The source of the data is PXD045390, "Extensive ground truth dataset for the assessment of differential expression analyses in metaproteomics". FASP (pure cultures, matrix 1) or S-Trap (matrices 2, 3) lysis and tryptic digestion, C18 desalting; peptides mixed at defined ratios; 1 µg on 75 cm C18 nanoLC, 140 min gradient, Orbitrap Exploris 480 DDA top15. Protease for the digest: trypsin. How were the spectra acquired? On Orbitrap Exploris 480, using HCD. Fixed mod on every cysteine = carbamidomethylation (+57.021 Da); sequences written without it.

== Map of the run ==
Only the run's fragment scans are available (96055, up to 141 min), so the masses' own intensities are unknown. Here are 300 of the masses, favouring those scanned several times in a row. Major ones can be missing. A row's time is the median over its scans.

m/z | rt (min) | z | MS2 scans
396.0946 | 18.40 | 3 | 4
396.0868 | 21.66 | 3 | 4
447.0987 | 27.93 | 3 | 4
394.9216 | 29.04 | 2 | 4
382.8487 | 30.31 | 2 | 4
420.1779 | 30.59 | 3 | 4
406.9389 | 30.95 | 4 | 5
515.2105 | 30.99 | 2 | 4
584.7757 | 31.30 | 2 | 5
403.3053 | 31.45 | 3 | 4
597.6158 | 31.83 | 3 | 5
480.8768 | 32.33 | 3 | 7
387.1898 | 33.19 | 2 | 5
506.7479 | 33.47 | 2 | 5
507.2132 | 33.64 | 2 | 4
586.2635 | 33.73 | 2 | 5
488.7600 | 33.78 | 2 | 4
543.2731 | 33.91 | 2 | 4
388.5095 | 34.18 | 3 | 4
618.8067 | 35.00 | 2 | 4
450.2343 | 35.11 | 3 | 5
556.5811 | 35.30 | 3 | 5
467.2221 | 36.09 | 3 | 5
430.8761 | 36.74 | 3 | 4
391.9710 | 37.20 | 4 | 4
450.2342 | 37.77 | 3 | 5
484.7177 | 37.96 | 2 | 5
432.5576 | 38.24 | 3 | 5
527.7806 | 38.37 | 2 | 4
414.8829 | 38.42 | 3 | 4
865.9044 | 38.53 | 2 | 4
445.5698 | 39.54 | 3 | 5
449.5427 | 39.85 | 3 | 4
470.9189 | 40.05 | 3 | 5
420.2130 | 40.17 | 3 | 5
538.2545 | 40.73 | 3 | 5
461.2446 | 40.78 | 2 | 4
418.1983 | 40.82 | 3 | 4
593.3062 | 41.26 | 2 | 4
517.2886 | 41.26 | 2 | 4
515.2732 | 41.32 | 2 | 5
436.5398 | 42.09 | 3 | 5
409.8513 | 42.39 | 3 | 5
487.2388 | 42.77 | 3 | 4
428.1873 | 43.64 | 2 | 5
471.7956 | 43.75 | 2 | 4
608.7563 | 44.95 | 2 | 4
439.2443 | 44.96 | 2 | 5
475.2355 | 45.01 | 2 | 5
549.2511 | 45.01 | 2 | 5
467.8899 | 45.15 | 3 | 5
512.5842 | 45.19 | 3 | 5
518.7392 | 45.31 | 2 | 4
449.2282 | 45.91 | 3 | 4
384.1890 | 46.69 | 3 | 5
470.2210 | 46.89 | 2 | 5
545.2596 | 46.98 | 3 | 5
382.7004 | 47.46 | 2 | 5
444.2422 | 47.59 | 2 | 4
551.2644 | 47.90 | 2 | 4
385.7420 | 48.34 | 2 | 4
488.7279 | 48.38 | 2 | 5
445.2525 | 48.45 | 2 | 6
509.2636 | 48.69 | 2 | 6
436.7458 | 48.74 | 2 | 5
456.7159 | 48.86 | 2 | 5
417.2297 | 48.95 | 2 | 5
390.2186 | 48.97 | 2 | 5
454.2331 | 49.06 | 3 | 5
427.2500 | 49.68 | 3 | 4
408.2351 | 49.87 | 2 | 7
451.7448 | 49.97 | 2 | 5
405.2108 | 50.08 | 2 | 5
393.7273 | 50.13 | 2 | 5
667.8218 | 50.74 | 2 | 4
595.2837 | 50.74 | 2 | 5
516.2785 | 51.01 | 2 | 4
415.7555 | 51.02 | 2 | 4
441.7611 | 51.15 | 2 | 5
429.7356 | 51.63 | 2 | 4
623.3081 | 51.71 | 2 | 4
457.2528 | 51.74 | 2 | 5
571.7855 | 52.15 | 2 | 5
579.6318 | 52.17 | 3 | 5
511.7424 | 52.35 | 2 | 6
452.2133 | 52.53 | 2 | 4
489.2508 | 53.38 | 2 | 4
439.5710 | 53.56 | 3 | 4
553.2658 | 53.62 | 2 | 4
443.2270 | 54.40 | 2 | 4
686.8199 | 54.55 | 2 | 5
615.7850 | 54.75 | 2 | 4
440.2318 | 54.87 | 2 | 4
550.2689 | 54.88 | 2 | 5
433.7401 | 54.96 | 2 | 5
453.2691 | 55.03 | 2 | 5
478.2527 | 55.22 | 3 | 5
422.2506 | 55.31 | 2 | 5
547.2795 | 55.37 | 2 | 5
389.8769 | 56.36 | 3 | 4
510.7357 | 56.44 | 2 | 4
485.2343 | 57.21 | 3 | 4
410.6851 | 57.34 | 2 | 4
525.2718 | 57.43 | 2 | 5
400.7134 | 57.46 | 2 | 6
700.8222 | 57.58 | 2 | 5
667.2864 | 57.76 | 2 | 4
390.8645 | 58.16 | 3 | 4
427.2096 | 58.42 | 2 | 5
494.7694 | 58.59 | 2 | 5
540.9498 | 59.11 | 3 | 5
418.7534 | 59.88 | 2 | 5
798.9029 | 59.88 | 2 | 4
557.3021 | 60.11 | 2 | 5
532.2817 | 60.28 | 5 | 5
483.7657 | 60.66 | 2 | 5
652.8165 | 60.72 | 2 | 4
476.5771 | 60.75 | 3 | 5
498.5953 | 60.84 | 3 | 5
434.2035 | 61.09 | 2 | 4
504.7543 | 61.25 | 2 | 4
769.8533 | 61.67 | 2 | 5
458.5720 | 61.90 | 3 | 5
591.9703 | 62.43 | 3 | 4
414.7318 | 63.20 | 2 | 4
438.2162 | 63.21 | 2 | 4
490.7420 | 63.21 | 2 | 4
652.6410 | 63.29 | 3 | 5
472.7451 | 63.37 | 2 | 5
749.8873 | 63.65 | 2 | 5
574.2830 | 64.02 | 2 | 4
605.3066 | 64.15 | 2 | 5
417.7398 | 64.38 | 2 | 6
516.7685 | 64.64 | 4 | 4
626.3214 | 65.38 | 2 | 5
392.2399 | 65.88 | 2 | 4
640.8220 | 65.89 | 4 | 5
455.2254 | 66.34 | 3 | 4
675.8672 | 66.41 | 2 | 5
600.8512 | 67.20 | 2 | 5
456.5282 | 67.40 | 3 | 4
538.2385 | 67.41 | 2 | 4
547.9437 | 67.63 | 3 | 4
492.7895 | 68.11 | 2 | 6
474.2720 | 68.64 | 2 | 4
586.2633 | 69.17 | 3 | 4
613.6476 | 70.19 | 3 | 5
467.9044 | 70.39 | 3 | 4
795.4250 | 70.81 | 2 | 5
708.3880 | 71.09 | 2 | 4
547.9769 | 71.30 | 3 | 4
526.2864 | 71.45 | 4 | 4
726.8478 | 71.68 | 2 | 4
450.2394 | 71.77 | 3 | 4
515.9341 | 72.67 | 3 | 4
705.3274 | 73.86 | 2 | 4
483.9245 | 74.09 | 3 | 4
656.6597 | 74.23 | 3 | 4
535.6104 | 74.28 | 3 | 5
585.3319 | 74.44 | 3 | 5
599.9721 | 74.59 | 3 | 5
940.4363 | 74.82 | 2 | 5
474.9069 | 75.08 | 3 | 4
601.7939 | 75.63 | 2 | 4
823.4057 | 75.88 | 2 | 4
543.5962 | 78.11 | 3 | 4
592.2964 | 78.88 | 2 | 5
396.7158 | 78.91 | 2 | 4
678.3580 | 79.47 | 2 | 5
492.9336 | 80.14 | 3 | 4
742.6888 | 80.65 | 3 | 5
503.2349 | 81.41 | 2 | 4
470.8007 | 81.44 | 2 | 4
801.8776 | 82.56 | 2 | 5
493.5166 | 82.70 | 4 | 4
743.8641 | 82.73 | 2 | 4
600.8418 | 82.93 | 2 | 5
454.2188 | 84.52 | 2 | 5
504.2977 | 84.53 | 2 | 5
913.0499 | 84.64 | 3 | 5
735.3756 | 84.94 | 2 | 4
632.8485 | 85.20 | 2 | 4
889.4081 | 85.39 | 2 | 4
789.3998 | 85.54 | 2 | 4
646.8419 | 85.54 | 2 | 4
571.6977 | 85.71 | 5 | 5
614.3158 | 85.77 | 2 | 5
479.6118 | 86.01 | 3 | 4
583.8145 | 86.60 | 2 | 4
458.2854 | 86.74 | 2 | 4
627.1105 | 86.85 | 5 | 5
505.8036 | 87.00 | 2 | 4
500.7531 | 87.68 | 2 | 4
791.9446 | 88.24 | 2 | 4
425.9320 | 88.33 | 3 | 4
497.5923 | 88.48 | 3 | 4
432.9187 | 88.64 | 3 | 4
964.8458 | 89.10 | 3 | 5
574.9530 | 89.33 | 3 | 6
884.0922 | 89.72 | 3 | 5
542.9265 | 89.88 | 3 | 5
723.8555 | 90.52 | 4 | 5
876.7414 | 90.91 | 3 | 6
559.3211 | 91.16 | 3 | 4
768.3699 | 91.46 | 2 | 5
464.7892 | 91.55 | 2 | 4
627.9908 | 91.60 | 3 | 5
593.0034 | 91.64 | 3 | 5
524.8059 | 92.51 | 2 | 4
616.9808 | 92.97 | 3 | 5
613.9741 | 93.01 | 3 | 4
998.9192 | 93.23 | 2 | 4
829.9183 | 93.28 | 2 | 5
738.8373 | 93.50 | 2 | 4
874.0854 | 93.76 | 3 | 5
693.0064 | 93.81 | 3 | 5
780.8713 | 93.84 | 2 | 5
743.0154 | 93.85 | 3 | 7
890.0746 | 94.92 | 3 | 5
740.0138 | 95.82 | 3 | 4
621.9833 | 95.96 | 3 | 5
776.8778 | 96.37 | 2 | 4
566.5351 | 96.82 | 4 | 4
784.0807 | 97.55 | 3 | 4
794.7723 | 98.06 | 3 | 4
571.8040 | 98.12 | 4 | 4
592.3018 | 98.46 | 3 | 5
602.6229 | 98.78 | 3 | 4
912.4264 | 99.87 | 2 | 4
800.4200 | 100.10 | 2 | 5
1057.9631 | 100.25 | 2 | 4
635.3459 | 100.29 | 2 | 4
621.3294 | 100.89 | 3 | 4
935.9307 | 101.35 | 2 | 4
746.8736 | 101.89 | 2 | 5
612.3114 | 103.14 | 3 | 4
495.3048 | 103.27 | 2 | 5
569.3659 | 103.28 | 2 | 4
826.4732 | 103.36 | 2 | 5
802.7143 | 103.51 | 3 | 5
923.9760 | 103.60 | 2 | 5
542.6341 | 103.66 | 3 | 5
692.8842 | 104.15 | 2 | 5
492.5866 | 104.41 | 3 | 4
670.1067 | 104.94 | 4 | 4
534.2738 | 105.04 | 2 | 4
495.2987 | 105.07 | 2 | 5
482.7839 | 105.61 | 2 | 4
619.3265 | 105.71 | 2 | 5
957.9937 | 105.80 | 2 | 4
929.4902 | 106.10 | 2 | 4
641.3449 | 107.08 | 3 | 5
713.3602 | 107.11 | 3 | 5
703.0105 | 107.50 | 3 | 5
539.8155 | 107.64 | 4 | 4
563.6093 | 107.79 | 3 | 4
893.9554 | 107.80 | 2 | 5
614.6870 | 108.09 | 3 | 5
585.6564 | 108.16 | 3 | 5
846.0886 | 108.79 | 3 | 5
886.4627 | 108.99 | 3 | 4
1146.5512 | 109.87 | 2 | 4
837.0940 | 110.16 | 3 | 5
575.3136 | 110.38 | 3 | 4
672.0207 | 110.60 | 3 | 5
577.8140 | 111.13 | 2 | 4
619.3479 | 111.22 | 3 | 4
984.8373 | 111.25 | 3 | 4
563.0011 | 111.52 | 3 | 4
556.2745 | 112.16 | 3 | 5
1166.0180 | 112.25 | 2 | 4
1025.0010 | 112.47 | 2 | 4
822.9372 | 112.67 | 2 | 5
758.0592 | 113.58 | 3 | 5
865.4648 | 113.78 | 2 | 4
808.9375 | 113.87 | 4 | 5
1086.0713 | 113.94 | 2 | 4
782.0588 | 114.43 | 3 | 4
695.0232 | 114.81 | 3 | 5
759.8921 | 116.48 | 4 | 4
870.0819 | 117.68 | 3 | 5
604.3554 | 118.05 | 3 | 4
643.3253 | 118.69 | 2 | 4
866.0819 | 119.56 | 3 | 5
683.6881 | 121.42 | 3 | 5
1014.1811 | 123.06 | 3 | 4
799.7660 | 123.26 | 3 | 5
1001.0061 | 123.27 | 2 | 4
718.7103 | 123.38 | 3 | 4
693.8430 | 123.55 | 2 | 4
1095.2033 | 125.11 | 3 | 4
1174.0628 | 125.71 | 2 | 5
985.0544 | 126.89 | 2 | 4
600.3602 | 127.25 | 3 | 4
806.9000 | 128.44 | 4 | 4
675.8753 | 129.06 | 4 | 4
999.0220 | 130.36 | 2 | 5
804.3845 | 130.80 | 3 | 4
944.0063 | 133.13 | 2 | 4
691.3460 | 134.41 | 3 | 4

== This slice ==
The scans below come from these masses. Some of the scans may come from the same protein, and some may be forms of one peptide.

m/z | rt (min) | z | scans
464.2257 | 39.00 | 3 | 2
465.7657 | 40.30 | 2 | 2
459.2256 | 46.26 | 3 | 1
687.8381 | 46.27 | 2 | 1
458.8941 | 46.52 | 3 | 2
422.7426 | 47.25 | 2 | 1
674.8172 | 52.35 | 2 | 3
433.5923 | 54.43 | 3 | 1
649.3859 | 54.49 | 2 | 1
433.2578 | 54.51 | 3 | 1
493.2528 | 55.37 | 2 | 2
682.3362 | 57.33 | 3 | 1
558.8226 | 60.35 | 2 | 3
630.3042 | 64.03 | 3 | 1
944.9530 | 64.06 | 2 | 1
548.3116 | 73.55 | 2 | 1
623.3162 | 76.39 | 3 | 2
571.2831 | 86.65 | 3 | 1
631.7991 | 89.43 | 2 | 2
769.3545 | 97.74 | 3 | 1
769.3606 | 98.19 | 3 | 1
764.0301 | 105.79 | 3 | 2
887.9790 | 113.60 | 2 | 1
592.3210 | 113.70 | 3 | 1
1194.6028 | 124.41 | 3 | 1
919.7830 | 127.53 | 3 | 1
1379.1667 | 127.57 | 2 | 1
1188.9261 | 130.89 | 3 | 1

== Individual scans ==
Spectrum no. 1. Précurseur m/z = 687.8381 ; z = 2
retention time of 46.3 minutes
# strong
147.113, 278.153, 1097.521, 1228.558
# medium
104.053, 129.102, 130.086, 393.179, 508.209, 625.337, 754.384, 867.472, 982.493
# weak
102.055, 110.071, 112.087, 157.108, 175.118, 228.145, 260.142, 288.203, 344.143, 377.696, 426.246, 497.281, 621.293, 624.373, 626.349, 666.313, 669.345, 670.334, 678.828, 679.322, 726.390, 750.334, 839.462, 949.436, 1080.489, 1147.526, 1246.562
Assigned peaks:
147.113 y1
278.153 y2
393.179 y3
508.209 y4
621.293 y5
750.334 y6
949.436 y8
1147.526 y10
228.145 b2
426.246 b4
497.281 b5
625.337 b6
754.384 b7
377.696 b7^2+
867.472 b8
982.493 b9
1097.521 b10
1228.558 b11
129.102 y1-H2O
130.086 y1-NH3
260.142 y2-H2O
1080.489 b10-NH3
726.390 a7
678.828 precursor-H2O^2+
679.322 precursor-NH3^2+
344.143 internal LDD
102.055 immonium E
104.053 immonium M
112.087 immonium R-NH3
Best candidate: RAPTAQELDDMK [confident]

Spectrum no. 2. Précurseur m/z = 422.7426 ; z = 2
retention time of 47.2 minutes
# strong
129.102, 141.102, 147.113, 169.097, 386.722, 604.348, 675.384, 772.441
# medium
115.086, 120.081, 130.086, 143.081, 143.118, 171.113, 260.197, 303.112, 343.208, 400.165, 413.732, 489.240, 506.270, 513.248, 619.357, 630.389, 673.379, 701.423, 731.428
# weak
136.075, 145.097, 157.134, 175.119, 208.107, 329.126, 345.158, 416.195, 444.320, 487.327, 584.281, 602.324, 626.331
Assigned peaks:
147.113 y1
260.197 y2
444.320 y4
604.348 y5
675.384 y6
772.441 y7
386.722 y7^2+
169.097 b2
400.165 b4
584.281 b6
129.102 y1-H2O
130.086 y1-NH3
141.102 a2
413.732 precursor-NH3^2+
303.112 internal ACA
329.126 internal PAC
345.158 internal CAI
416.195 internal ACAI
513.248 internal PACAI
626.331 internal PACAII
Best candidate: APACAIIK at M+1 [confident]

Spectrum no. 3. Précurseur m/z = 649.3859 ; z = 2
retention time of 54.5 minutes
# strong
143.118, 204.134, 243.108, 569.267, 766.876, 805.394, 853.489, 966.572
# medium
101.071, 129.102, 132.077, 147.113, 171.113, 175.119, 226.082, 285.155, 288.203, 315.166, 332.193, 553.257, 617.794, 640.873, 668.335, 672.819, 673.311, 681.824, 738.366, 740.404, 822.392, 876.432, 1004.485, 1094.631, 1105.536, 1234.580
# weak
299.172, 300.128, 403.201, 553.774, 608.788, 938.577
Assigned peaks:
147.113 y1
204.134 y2
332.193 y3
740.404 b8
853.489 b9
966.572 b10
1094.631 b11
129.102 y1-H2O
315.166 y3-NH3
938.577 a10
640.873 precursor-NH3^2+
299.172 internal LQG
101.071 immonium Q
Best candidate: RPGVSTAALLQGK [fairly confident]
Likely interfering peptide: GINQGLQETQAHVSSGYR, charge 3, m/z 648.99; its peaks: b2 171.113, y1 175.119, b3 285.155, y5 569.267, y6 668.335, y7 805.394, y8 876.432, y9 1004.485, y10 1105.536, y11 1234.580

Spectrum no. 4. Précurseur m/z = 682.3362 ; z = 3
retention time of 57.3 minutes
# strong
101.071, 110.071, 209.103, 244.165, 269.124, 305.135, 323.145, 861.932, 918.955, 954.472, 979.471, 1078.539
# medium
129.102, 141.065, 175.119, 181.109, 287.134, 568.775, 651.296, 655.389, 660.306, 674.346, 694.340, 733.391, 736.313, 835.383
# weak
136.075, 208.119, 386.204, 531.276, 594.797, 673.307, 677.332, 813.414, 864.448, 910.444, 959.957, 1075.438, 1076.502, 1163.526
Assigned peaks:
175.119 y1
733.391 y14^2+
861.932 y16^2+
918.955 y17^2+
954.472 y18^2+
209.103 b2
323.145 b3
736.313 b7
677.332 y5-NH3
910.444 y17-NH3^2+
305.135 b3-H2O
181.109 a2
110.071 immonium H
136.075 immonium Y
Best candidate: HANPCGVATGSSLVEAYRR [fairly confident]
Likely interfering peptide: GTQVDGIYTADPK, charge 2, m/z 682.84; its peaks: y2 244.165, b3 287.134, b4 386.204, y5 531.276, y6 694.340, y8 864.448, y9 979.471, y10 1078.539

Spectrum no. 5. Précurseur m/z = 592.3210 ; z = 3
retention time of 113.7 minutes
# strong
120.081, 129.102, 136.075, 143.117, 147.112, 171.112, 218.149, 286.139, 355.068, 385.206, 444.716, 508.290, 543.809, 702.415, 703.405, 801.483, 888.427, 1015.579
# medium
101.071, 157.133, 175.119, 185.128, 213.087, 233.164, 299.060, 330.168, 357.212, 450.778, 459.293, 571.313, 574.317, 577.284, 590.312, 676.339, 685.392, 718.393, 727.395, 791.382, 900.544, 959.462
Assigned peaks:
147.112 y1
218.149 y2
577.284 y5
676.339 y6
791.382 y7
888.427 y8
444.716 y8^2+
959.462 y9
590.312 b5
703.405 b6
129.102 y1-H2O
330.168 y3-NH3
685.392 b6-H2O
233.164 a2
120.081 immonium F
Best candidate: LFTEVIIAPDVTEEAK [confident]

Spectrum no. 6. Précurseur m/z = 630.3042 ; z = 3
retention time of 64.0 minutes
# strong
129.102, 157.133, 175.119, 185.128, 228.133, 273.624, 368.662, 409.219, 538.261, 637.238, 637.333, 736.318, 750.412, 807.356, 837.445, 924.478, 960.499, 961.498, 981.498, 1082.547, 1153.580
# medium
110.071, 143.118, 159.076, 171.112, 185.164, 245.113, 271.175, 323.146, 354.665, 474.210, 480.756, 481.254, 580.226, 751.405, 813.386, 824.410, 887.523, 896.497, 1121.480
Against scan 4, the neutral mass is about 156.10 Da lighter. The peaks in common include scan 4's b3, b7 and y1.
Assigned peaks:
175.119 y1
409.219 y3
538.261 y4
637.333 y5
750.412 y6
837.445 y7
924.478 y8
981.498 y9
1082.547 y10
1153.580 y11
323.146 b3
580.226 b5
736.318 b7
368.662 b7^2+
807.356 b8
474.210 b10-H2O^2+
1121.480 b12-H2O
143.118 internal VA-CO
159.076 internal TG
171.112 internal VA
228.133 internal GVA
110.071 immonium H
Best candidate: HANPCGVATGSSLVEAYR [confident]

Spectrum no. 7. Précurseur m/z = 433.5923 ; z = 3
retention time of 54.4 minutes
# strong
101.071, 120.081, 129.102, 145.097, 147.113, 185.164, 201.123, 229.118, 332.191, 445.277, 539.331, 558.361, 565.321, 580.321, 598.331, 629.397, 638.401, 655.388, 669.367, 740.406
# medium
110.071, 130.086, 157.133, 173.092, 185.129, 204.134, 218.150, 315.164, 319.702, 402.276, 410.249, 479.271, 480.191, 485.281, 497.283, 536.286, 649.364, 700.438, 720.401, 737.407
Assigned peaks:
147.113 y1
204.134 y2
332.191 y3
445.277 y4
558.361 y5
629.397 y6
700.438 y7
410.249 b4
497.283 b5
598.331 b6
669.367 b7
740.406 b8
129.102 y1-H2O
130.086 y1-NH3
315.164 y3-NH3
479.271 b5-H2O
580.321 b6-H2O
145.097 internal TA-CO
157.133 internal AL-CO
173.092 internal TA
185.129 internal AL
101.071 immonium Q
Best candidate: RPGVSTAALLQGK at M+1 [confident]

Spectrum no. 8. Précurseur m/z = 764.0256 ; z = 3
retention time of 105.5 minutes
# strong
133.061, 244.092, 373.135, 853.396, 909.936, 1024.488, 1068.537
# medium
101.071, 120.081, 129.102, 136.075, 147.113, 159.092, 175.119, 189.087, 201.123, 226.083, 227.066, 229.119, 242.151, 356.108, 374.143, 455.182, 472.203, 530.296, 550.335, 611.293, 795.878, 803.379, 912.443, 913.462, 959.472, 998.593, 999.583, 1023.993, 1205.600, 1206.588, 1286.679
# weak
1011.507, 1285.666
Assigned peaks:
175.119 y1
611.293 y5
912.443 y8
1011.507 y9
1068.537 y10
1205.600 y11
795.878 y15^2+
853.396 y16^2+
909.936 y17^2+
959.472 y18^2+
1023.993 y19^2+
244.092 b2
373.135 b3
472.203 b4
226.083 b2-H2O
227.066 b2-NH3
356.108 b3-NH3
455.182 b4-NH3
201.123 internal EV-CO
229.119 internal EV
101.071 immonium Q
120.081 immonium F
1024.488 y19^2+ iso1
Best candidate: DQEVIDAANEHGVAMVFTGMR [confident]

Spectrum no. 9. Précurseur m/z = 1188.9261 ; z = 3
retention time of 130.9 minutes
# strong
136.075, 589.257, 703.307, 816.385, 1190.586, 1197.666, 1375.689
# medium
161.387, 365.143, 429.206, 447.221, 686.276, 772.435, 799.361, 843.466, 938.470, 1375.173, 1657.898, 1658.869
Assigned peaks:
772.435 y7
843.466 y8
1197.666 y11
1657.898 y15
1375.173 y25^2+
589.257 b5
703.307 b6
816.385 b7
686.276 b6-NH3
799.361 b7-NH3
365.143 internal SYN
447.221 internal VAEF
136.075 immonium Y
Best candidate: (pyro)-QLSYNNINDTDAAYELVAEFLPEKAPACAIIK [tentative]

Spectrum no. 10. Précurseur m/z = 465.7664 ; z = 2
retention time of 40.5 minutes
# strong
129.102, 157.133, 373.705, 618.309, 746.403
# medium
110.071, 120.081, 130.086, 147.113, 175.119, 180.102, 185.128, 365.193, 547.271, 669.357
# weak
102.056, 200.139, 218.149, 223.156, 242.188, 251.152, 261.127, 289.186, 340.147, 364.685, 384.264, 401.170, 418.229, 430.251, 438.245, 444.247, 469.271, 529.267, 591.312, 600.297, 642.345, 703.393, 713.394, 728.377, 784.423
Assigned peaks:
147.113 y1
218.149 y2
289.186 y3
418.229 y4
547.271 y5
618.309 y6
746.403 y7
373.705 y7^2+
430.251 y8^2+
185.128 b2
384.264 b4
642.345 b6
784.423 b8
129.102 y1-H2O
130.086 y1-NH3
200.139 y2-H2O
600.297 y6-H2O
365.193 y7-NH3^2+
157.133 a2
242.188 internal LK
102.056 immonium E
Best candidate: ALKAEEAAK [confident]

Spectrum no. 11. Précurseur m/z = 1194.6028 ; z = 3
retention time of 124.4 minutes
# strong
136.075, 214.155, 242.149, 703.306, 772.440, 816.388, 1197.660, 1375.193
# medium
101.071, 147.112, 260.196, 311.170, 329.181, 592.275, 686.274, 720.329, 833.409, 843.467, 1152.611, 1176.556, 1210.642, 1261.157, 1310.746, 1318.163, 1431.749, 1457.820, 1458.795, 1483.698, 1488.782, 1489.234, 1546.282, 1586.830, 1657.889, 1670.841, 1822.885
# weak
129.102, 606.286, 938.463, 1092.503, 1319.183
Assigned peaks:
147.112 y1
260.196 y2
772.440 y7
843.467 y8
1197.660 y11
1310.746 y12
1457.820 y13
1586.830 y14
1657.889 y15
1152.611 y21^2+
1318.163 y24^2+
1375.193 y25^2+
1431.749 y26^2+
1488.782 y27^2+
1670.841 y30^2+
242.149 b2
329.181 b3
606.286 b5
720.329 b6
833.409 b7
129.102 y1-H2O
311.170 b3-H2O
703.306 b6-NH3
816.388 b7-NH3
101.071 a1
214.155 a2
136.075 immonium Y
Best candidate: QLSYNNINDTDAAYELVAEFLPEKAPACAIIK [confident]

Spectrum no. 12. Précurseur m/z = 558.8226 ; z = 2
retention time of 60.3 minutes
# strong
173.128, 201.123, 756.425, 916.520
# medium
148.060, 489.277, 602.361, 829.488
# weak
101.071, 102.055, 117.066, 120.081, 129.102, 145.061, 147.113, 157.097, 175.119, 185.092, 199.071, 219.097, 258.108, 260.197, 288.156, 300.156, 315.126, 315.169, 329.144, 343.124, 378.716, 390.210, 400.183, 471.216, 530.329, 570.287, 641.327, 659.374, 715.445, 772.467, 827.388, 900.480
Assigned peaks:
175.119 y1
390.210 y3
489.277 y4
602.361 y5
715.445 y6
772.467 y7
829.488 y8
916.520 y9
201.123 b2
288.156 b3
173.128 a2
117.066 internal SG-CO
145.061 internal SG
315.169 internal VQS
101.071 immonium Q
Best candidate: TVSGGLLVQSR [confident]
Likely interfering peptide: ESGSPEELIR, charge 2, m/z 558.78; its peaks: y4 530.329, y5 659.374, y6 756.425, y8 900.480

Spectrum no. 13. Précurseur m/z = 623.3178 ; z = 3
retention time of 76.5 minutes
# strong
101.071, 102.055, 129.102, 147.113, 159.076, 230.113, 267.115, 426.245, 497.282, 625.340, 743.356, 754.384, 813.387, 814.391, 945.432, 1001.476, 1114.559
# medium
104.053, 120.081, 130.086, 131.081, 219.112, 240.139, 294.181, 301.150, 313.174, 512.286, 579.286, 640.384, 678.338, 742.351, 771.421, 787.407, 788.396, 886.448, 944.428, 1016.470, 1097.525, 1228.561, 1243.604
Compared with scan 1, the neutral mass is about 493.27 Da heavier. Recurring here: scan 1's b4, b5, b6, b7, b10, b11 and y1. Shifted by that mass: that scan's y2 to 771.421 (y6 here), y3 to 886.448 (y7 here), y4 to 1001.476 (y8 here), y5 to 1114.559 (y9 here), y6 to 1243.604 (y10 here).
Assigned peaks:
147.113 y1
294.181 y2
512.286 y4
640.384 y5
771.421 y6
886.448 y7
1001.476 y8
1114.559 y9
1243.604 y10
426.245 b4
497.282 b5
625.340 b6
313.174 b6^2+
754.384 b7
1097.525 b10
1228.561 b11
129.102 y1-H2O
130.086 y1-NH3
240.139 b5-H2O^2+
743.356 b13-H2O^2+
219.112 internal FA
101.071 immonium Q
102.055 immonium E
104.053 immonium M
120.081 immonium F
Best candidate: RAPTAQELDDMKFAFK [confident]
Likely interfering peptide: SAAAMAYFDAAR, charge 2, m/z 622.79; its peaks: b2 159.076, b3 230.113, b4 301.150, y5 579.286, y6 742.351, y7 813.387, y8 944.428

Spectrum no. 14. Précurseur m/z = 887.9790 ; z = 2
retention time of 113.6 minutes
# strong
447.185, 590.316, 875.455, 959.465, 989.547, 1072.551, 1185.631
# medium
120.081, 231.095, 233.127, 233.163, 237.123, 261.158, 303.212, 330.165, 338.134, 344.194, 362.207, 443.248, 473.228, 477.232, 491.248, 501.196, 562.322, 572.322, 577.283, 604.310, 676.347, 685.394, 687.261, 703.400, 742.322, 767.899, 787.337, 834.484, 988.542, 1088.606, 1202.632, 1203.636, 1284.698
The same neutral mass as scan 5, at another charge and at about the same time. Shared peaks include that scan's b5, b6, y5, y6 and y9.
Assigned peaks:
577.283 y5
676.347 y6
959.465 y9
1072.551 y10
1185.631 y11
1284.698 y12
261.158 b2
362.207 b3
491.248 b4
590.316 b5
703.400 b6
330.165 y3-NH3
344.194 b3-H2O
685.394 b6-H2O
233.163 a2
562.322 a5
231.095 internal TE
443.248 internal TEVI
477.232 internal FTEV
120.081 immonium F
Best candidate: LFTEVIIAPDVTEEAK [confident]

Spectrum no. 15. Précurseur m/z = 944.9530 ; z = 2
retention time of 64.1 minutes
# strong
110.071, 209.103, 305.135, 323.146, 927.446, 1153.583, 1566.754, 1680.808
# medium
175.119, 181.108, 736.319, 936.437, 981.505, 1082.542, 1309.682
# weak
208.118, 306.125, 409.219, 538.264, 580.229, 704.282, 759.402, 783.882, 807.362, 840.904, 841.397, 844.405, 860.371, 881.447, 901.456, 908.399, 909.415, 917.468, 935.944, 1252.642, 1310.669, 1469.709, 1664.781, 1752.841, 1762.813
Same neutral mass as scan 6, at another charge and at about the same time. Recurring here: scan 6's b7, b8, y1, y3, y4, y9, y10 and y11.
Assigned peaks:
175.119 y1
409.219 y3
538.264 y4
981.505 y9
1082.542 y10
1153.583 y11
1252.642 y12
1309.682 y13
1469.709 y14
1566.754 y15
783.882 y15^2+
1680.808 y16
840.904 y16^2+
209.103 b2
323.146 b3
580.229 b5
736.319 b7
807.362 b8
908.399 b9
305.135 b3-H2O
181.108 a2
935.944 precursor-H2O^2+
936.437 precursor-NH3^2+
110.071 immonium H
Best candidate: HANPCGVATGSSLVEAYR [confident]

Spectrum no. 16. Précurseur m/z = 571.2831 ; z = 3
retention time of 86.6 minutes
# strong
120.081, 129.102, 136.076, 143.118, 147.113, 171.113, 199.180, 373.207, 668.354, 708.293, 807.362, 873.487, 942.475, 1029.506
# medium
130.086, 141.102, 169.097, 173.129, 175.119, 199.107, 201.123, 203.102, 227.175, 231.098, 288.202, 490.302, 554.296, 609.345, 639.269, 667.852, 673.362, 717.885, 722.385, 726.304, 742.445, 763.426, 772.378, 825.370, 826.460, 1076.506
Assigned peaks:
147.113 y1
772.378 y13^2+
169.097 b2
129.102 y1-H2O
130.086 y1-NH3
141.102 a2
120.081 immonium F
Best candidate: APTAQELDDMKFAFK [tentative]

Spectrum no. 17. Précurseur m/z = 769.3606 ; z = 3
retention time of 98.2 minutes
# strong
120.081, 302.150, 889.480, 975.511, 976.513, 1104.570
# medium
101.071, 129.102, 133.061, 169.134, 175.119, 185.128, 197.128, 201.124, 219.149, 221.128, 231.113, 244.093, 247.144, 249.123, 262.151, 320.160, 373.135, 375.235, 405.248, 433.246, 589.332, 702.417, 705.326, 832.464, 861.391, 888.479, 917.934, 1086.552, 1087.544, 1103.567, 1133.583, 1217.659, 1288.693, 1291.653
Compared with scan 8, the neutral mass is about 16.00 Da heavier. The peaks in common include scan 8's b2, b3 and y1. Shifted by that mass, divided by the ion's charge: scan 8's y16^2+ to 861.391, y17^2+ to 917.934.
Assigned peaks:
175.119 y1
861.391 y16^2+
917.934 y17^2+
244.093 b2
373.135 b3
101.071 immonium Q
120.081 immonium F
Best candidate: DQEVIDAANEHGVAM(ox)VFTGMR [leaning]; alternatively DQEVIDAANEHGVAMVFTGM(ox)R [doubtful]
Likely interfering peptide: FTALQSGEIDVLSR, charge 2, m/z 768.41; its peaks: b2 249.123, y2 262.151, b3 320.160, y3 375.235, b4 433.246, y5 589.332, y6 702.417, y8 888.479, y9 975.511, y10 1103.567

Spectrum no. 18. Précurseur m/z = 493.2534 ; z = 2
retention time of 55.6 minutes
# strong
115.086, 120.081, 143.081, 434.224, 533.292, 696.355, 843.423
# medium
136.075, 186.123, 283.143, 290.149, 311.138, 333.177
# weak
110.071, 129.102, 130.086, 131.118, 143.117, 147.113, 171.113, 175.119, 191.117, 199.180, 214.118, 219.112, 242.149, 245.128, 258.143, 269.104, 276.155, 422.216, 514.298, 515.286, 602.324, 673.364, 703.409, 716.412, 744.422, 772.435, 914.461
Assigned peaks:
147.113 y1
276.155 y2
333.177 y3
434.224 y4
533.292 y5
696.355 y6
843.423 y7
422.216 y7^2+
914.461 y8
143.081 b2
290.149 b3
129.102 y1-H2O
130.086 y1-NH3
258.143 y2-H2O
515.286 y5-H2O
115.086 a2
191.117 internal AF-CO
219.112 internal AF
283.143 internal FY-CO
311.138 internal FY
120.081 immonium F
136.075 immonium Y
Best candidate: AAFYVTGEK [confident]

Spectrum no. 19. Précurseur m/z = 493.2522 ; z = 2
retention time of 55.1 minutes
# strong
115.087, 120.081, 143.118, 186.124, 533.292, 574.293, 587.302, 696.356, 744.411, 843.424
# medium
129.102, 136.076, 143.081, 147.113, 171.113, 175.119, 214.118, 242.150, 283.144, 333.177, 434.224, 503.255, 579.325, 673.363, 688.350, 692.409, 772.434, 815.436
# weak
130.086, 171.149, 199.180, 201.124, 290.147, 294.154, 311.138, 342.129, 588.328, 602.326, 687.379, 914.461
Same precursor as scan 18 and at about the same time. Shared peaks include scan 18's b3, y1, y3, y4, y5, y6, y7 and y8.
Assigned peaks:
147.113 y1
333.177 y3
434.224 y4
533.292 y5
696.356 y6
843.424 y7
914.461 y8
143.081 b2
290.147 b3
129.102 y1-H2O
130.086 y1-NH3
115.087 a2
201.124 internal VT
283.144 internal FY-CO
311.138 internal FY
120.081 immonium F
136.076 immonium Y
Best candidate: AAFYVTGEK [confident]
Likely interfering peptide: KHVVDIVTPDEVK, charge 3, m/z 493.61; its peaks: b5 579.325, y5 587.302, y6 688.350, b6 692.409

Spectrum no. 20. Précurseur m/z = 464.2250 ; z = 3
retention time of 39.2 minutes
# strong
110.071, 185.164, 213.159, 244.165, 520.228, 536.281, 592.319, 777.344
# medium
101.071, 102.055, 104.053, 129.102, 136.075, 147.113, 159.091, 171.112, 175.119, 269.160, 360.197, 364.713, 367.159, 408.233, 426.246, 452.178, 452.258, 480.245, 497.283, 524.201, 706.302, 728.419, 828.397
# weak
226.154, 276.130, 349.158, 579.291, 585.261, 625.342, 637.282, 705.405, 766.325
Against scan 1, the neutral mass is about 15.99 Da heavier. Shared peaks include that scan's b4, b5, b6 and y1. Moved by the same mass: scan 1's y4 to 524.201, y5 to 637.282, y6 to 766.325.
Assigned peaks:
147.113 y1
524.201 y4
637.282 y5
766.325 y6
426.246 b4
497.283 b5
625.342 b6
129.102 y1-H2O
408.233 b4-H2O
101.071 immonium Q
102.055 immonium E
104.053 immonium M
Best candidate: RAPTAQELDDM(ox)K [fairly confident]

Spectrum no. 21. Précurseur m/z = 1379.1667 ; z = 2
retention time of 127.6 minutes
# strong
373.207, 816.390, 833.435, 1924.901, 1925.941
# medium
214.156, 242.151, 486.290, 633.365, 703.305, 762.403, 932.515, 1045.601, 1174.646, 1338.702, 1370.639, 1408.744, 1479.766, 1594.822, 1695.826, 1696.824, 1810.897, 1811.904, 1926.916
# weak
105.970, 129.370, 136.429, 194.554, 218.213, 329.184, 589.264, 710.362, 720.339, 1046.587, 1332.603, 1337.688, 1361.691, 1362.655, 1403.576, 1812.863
Compared with scan 11, the neutral mass is about 824.47 Da lighter. Shared peaks include that scan's b2, b3 and b6. Shifted by that mass: that scan's y12 to 486.290 (y4 here), y13 to 633.365 (y5 here), y15 to 833.435 (y7 here).
Assigned peaks:
373.207 y3
486.290 y4
633.365 y5
762.403 y6
833.435 y7
932.515 y8
1045.601 y9
1174.646 y10
1337.688 y11
1408.744 y12
1479.766 y13
1594.822 y14
1695.826 y15
1810.897 y16
242.151 b2
329.184 b3
720.339 b6
1924.901 b17
589.264 b5-NH3
703.305 b6-NH3
816.390 b7-NH3
1332.603 b12-NH3
214.156 a2
1370.639 precursor-NH3^2+
1696.824 y15 iso1
1811.904 y16 iso1
Best candidate: QLSYNNINDTDAAYELVAEFLPEK [confident]

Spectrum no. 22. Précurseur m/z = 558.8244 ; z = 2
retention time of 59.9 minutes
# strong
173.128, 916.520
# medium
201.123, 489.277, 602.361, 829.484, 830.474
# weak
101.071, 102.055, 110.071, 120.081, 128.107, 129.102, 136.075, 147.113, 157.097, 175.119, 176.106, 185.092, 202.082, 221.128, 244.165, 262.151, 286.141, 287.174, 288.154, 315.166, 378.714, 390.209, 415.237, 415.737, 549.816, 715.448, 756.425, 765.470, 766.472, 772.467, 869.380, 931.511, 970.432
The same precursor as scan 12 and at about the same time. Shared peaks include scan 12's y1, y3, y4, y5, y6, y7, y8 and y9.
Assigned peaks:
175.119 y1
262.151 y2
390.209 y3
489.277 y4
602.361 y5
715.448 y6
772.467 y7
829.484 y8
916.520 y9
201.123 b2
288.154 b3
173.128 a2
549.816 precursor-H2O^2+
202.082 internal SGG
315.166 internal VQS
101.071 immonium Q
Best candidate: TVSGGLLVQSR [confident]

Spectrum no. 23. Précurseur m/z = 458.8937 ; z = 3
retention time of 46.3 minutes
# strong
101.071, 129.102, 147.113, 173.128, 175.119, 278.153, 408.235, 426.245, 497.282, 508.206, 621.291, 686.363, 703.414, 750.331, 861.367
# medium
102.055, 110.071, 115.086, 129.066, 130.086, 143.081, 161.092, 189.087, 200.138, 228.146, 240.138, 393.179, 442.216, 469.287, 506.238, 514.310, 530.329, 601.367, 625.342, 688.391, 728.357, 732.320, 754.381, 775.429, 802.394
The same neutral mass as scan 1, in a different charge state and at about the same time. Recurring here: that scan's b6, b7, y1, y2, y3, y4, y5 and y6.
Assigned peaks:
147.113 y1
278.153 y2
393.179 y3
508.206 y4
621.291 y5
750.331 y6
228.146 b2
426.245 b4
497.282 b5
625.342 b6
754.381 b7
129.102 y1-H2O
130.086 y1-NH3
732.320 y6-H2O
861.367 y7-NH3
408.235 b4-H2O
240.138 b5-H2O^2+
469.287 a5
101.071 immonium Q
102.055 immonium E
Best candidate: RAPTAQELDDMK [confident]

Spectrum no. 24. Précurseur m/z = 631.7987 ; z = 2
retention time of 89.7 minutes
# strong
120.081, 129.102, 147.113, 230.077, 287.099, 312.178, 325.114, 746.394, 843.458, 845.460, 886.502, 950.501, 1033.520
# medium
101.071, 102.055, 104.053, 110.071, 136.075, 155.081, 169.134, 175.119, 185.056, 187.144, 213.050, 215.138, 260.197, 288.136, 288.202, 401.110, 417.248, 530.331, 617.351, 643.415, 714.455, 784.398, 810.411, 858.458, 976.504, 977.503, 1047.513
Assigned peaks:
147.113 y1
260.197 y2
617.351 y5
746.394 y6
845.460 y7
976.504 y8
1033.520 y9
230.077 b2
287.099 b3
129.102 y1-H2O
213.050 b2-NH3
401.110 b4-NH3
288.136 internal GMV
102.055 immonium E
104.053 immonium M
Best candidate: DNGMVEDLELK [confident]
Likely interfering peptide: GKGEPGIGGGPVGDALIEIR, charge 3, m/z 631.35; its peaks: y1 175.119, y2 288.202, y3 417.248, y4 530.331, y5 643.415, y6 714.455, b10 810.411, y8 886.502

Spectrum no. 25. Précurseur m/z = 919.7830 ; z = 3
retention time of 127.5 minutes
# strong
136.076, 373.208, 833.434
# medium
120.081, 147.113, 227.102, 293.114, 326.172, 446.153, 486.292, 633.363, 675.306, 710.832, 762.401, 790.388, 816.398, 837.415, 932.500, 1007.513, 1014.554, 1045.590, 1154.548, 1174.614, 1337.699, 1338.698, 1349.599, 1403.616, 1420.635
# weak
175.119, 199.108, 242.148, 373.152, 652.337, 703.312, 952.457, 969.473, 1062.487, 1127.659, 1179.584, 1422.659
The same neutral mass as scan 21, at another charge and at about the same time. Recurring here: that scan's y3, y4, y5, y6, y7, y8, y9 and y11.
Assigned peaks:
147.113 y1
373.208 y3
486.292 y4
633.363 y5
762.401 y6
833.434 y7
932.500 y8
1045.590 y9
1337.699 y11
242.148 b2
1062.487 b9
1349.599 b12
1420.635 b13
703.312 b6-NH3
816.398 b7-NH3
1403.616 b13-NH3
199.108 internal PE-CO
227.102 internal PE
293.114 internal YE
446.153 internal NDTD
120.081 immonium F
136.076 immonium Y
1338.698 y11 iso1
Best candidate: QLSYNNINDTDAAYELVAEFLPEK [confident]
Likely interfering peptide: TGTAGYIASFPIPEVVM(ox)GINAFETGAK, charge 3, m/z 919.80; its peaks: y8 837.415, b10 969.473, y10 1007.513, y11 1154.548

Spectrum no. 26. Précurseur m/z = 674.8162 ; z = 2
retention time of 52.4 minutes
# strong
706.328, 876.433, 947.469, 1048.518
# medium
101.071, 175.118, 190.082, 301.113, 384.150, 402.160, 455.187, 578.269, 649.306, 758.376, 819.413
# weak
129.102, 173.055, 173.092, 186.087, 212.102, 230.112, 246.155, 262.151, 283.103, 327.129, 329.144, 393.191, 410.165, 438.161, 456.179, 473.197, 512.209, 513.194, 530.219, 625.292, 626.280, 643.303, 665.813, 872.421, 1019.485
Assigned peaks:
175.118 y1
262.151 y2
393.191 y3
578.269 y5
649.306 y6
706.328 y7
819.413 y8
876.433 y9
947.469 y10
1048.518 y11
173.055 b2
301.113 b3
402.160 b4
473.197 b5
530.219 b6
643.303 b7
283.103 b3-H2O
384.150 b4-H2O
455.187 b5-H2O
512.209 b6-H2O
513.194 b6-NH3
625.292 b7-H2O
626.280 b7-NH3
665.813 precursor-H2O^2+
173.092 internal TA
186.087 internal GQ
212.102 internal QT-H2O
230.112 internal QT
101.071 immonium Q
Best candidate: DGQTAGIGAGQMSR [confident]

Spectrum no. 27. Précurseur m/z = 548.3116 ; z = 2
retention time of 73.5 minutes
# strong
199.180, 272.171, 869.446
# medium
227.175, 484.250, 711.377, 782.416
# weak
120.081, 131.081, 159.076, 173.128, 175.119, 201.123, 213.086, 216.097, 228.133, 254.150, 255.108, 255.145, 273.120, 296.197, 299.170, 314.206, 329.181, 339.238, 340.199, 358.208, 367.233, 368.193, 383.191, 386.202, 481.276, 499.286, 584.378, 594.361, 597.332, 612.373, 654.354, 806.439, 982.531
Assigned peaks:
175.119 y1
272.171 y2
484.250 y4
597.332 y5
299.170 y5^2+
654.354 y6
711.377 y7
782.416 y8
869.446 y9
982.531 y10
227.175 b2
314.206 b3
499.286 b6
612.373 b7
255.145 y2-NH3
296.197 b3-H2O
367.233 b4-H2O
481.276 b6-H2O
594.361 b7-H2O
806.439 b9-H2O
199.180 a2
584.378 a7
131.081 internal SA-CO
159.076 internal SA
173.128 internal LS-CO
201.123 internal LS
213.086 internal PD
216.097 internal SAG
228.133 internal GGL
273.120 internal SAGG
329.181 internal LSAG
383.191 internal GLPD
Best candidate: LLSAGGLPDPR [confident]

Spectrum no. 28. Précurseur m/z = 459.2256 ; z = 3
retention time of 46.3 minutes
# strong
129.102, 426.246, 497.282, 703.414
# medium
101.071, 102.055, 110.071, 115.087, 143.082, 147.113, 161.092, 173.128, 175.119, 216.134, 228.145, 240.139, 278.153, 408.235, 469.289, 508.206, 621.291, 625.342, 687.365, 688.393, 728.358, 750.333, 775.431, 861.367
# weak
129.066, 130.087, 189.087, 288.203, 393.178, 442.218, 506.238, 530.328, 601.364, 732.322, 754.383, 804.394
Assigned peaks:
147.113 y1
278.153 y2
393.178 y3
508.206 y4
621.291 y5
750.333 y6
228.145 b2
426.246 b4
497.282 b5
625.342 b6
754.383 b7
129.102 y1-H2O
130.087 y1-NH3
732.322 y6-H2O
861.367 y7-NH3
408.235 b4-H2O
240.139 b5-H2O^2+
469.289 a5
101.071 immonium Q
102.055 immonium E
Best candidate: RAPTAQELDDMK at M+1 [confident]

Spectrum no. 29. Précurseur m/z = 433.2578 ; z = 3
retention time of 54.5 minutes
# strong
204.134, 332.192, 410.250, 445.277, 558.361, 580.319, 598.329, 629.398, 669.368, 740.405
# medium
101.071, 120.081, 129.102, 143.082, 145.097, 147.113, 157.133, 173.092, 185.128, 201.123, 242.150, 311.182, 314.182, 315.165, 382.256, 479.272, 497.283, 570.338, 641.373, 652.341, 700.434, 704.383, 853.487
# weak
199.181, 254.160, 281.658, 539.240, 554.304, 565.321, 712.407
Same neutral mass as scan 3, in a different charge state and at about the same time. The peaks in common include scan 3's b8, b9, y1, y2 and y3.
Assigned peaks:
147.113 y1
204.134 y2
332.192 y3
445.277 y4
558.361 y5
629.398 y6
700.434 y7
254.160 b2
311.182 b3
410.250 b4
497.283 b5
598.329 b6
669.368 b7
740.405 b8
853.487 b9
129.102 y1-H2O
314.182 y3-H2O
315.165 y3-NH3
479.272 b5-H2O
580.319 b6-H2O
652.341 b7-NH3
382.256 a4
570.338 a6
641.373 a7
712.407 a8
143.082 internal AA
145.097 internal TA-CO
157.133 internal AL-CO
173.092 internal TA
185.128 internal AL
242.150 internal LQ
101.071 immonium Q
Best candidate: RPGVSTAALLQGK [confident]

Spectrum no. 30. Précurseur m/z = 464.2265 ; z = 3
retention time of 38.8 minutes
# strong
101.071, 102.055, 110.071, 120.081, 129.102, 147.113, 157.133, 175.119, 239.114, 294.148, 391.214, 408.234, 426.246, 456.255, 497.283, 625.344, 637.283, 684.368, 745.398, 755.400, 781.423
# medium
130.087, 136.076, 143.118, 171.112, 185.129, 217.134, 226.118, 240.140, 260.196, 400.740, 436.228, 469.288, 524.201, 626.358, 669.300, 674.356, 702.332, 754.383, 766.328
Same precursor as scan 20 and at about the same time. Recurring here: scan 20's b4, b5, b6, y1, y4, y5 and y6.
Assigned peaks:
147.113 y1
294.148 y2
524.201 y4
637.283 y5
766.328 y6
426.246 b4
497.283 b5
625.344 b6
754.383 b7
129.102 y1-H2O
130.087 y1-NH3
702.332 y6-CH4SO
408.234 b4-H2O
240.140 b5-H2O^2+
469.288 a5
101.071 immonium Q
102.055 immonium E
Best candidate: RAPTAQELDDM(ox)K [confident]

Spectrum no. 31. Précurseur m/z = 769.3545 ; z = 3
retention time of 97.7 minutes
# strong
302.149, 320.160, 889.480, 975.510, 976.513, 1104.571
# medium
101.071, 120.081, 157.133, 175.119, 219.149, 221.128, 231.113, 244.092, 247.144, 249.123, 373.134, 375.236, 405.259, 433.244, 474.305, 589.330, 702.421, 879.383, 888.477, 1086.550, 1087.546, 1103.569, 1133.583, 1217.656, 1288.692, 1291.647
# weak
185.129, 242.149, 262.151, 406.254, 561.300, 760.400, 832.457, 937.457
Relative to scan 8, this peptide measures about 15.99 Da heavier. Recurring here: that scan's b2, b3 and y1.
Assigned peaks:
175.119 y1
244.092 b2
373.134 b3
101.071 immonium Q
120.081 immonium F
Best candidate: DQEVIDAANEHGVAM(ox)VFTGMR [tentative]; alternatively DQEVIDAANEHGVAMVFTGM(ox)R [doubtful]
Likely interfering peptide: FTALQSGEIDVLSR, charge 2, m/z 768.41; its peaks: b2 249.123, y2 262.151, b3 320.160, y3 375.236, b4 433.244, y4 474.305, b5 561.300, y5 589.330, y8 888.477, y9 975.510, y10 1103.569

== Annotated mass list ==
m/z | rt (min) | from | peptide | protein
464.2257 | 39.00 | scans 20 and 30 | RAPTAQELDDM(ox)K | purH
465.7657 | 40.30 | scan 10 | ALKAEEAAK | purH
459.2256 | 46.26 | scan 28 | RAPTAQELDDMK at M+1 | purH
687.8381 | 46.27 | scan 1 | RAPTAQELDDMK | purH
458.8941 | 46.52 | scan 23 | RAPTAQELDDMK | purH
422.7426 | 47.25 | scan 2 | APACAIIK at M+1 | purH
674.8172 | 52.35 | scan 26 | DGQTAGIGAGQMSR | purH
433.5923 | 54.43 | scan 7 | RPGVSTAALLQGK at M+1 | purH
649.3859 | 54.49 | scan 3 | RPGVSTAALLQGK | purH
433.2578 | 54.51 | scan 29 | RPGVSTAALLQGK | purH
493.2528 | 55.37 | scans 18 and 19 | AAFYVTGEK | purH
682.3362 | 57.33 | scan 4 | HANPCGVATGSSLVEAYRR | purH
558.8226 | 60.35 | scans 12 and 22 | TVSGGLLVQSR | purH
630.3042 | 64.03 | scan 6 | HANPCGVATGSSLVEAYR | purH
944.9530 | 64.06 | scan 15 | HANPCGVATGSSLVEAYR | purH
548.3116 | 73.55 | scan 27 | LLSAGGLPDPR | purH
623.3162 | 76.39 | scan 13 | RAPTAQELDDMKFAFK | purH
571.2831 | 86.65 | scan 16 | APTAQELDDMKFAFK (uncertain) | purH, if the peptide is right
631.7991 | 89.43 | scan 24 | DNGMVEDLELK | purH
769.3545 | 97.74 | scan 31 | DQEVIDAANEHGVAM(ox)VFTGMR (uncertain) | purH, if the peptide is right
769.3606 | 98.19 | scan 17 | DQEVIDAANEHGVAM(ox)VFTGMR (site uncertain) | purH
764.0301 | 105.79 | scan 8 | DQEVIDAANEHGVAMVFTGMR | purH
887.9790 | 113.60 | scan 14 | LFTEVIIAPDVTEEAK | purH
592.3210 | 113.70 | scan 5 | LFTEVIIAPDVTEEAK | purH
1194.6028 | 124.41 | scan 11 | QLSYNNINDTDAAYELVAEFLPEKAPACAIIK | purH
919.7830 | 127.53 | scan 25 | QLSYNNINDTDAAYELVAEFLPEK | purH
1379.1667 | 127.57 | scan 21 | QLSYNNINDTDAAYELVAEFLPEK | purH
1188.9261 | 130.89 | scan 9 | (pyro)-QLSYNNINDTDAAYELVAEFLPEKAPACAIIK (uncertain) | purH, if the peptide is right

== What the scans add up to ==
- Scans 1, 2, 3, 4, 5, 6, 7, 8, 10, 11, 12, 13, 14, 15, 17, 18, 19, 20, 21, 22, 23, 24, 25, 26, 27, 28, 29 and 30: 16 peptides of Bifunctional purine biosynthesis protein PurH (purH, Q1MA35, Rhizobium johnstonii). These scans cover residues 236-308, 339-354, 365-375, 383-404, 409-424, 439-452, 460-468 and 514-534 of its 538 residues. Scans 9, 16 and 31 may belong here too.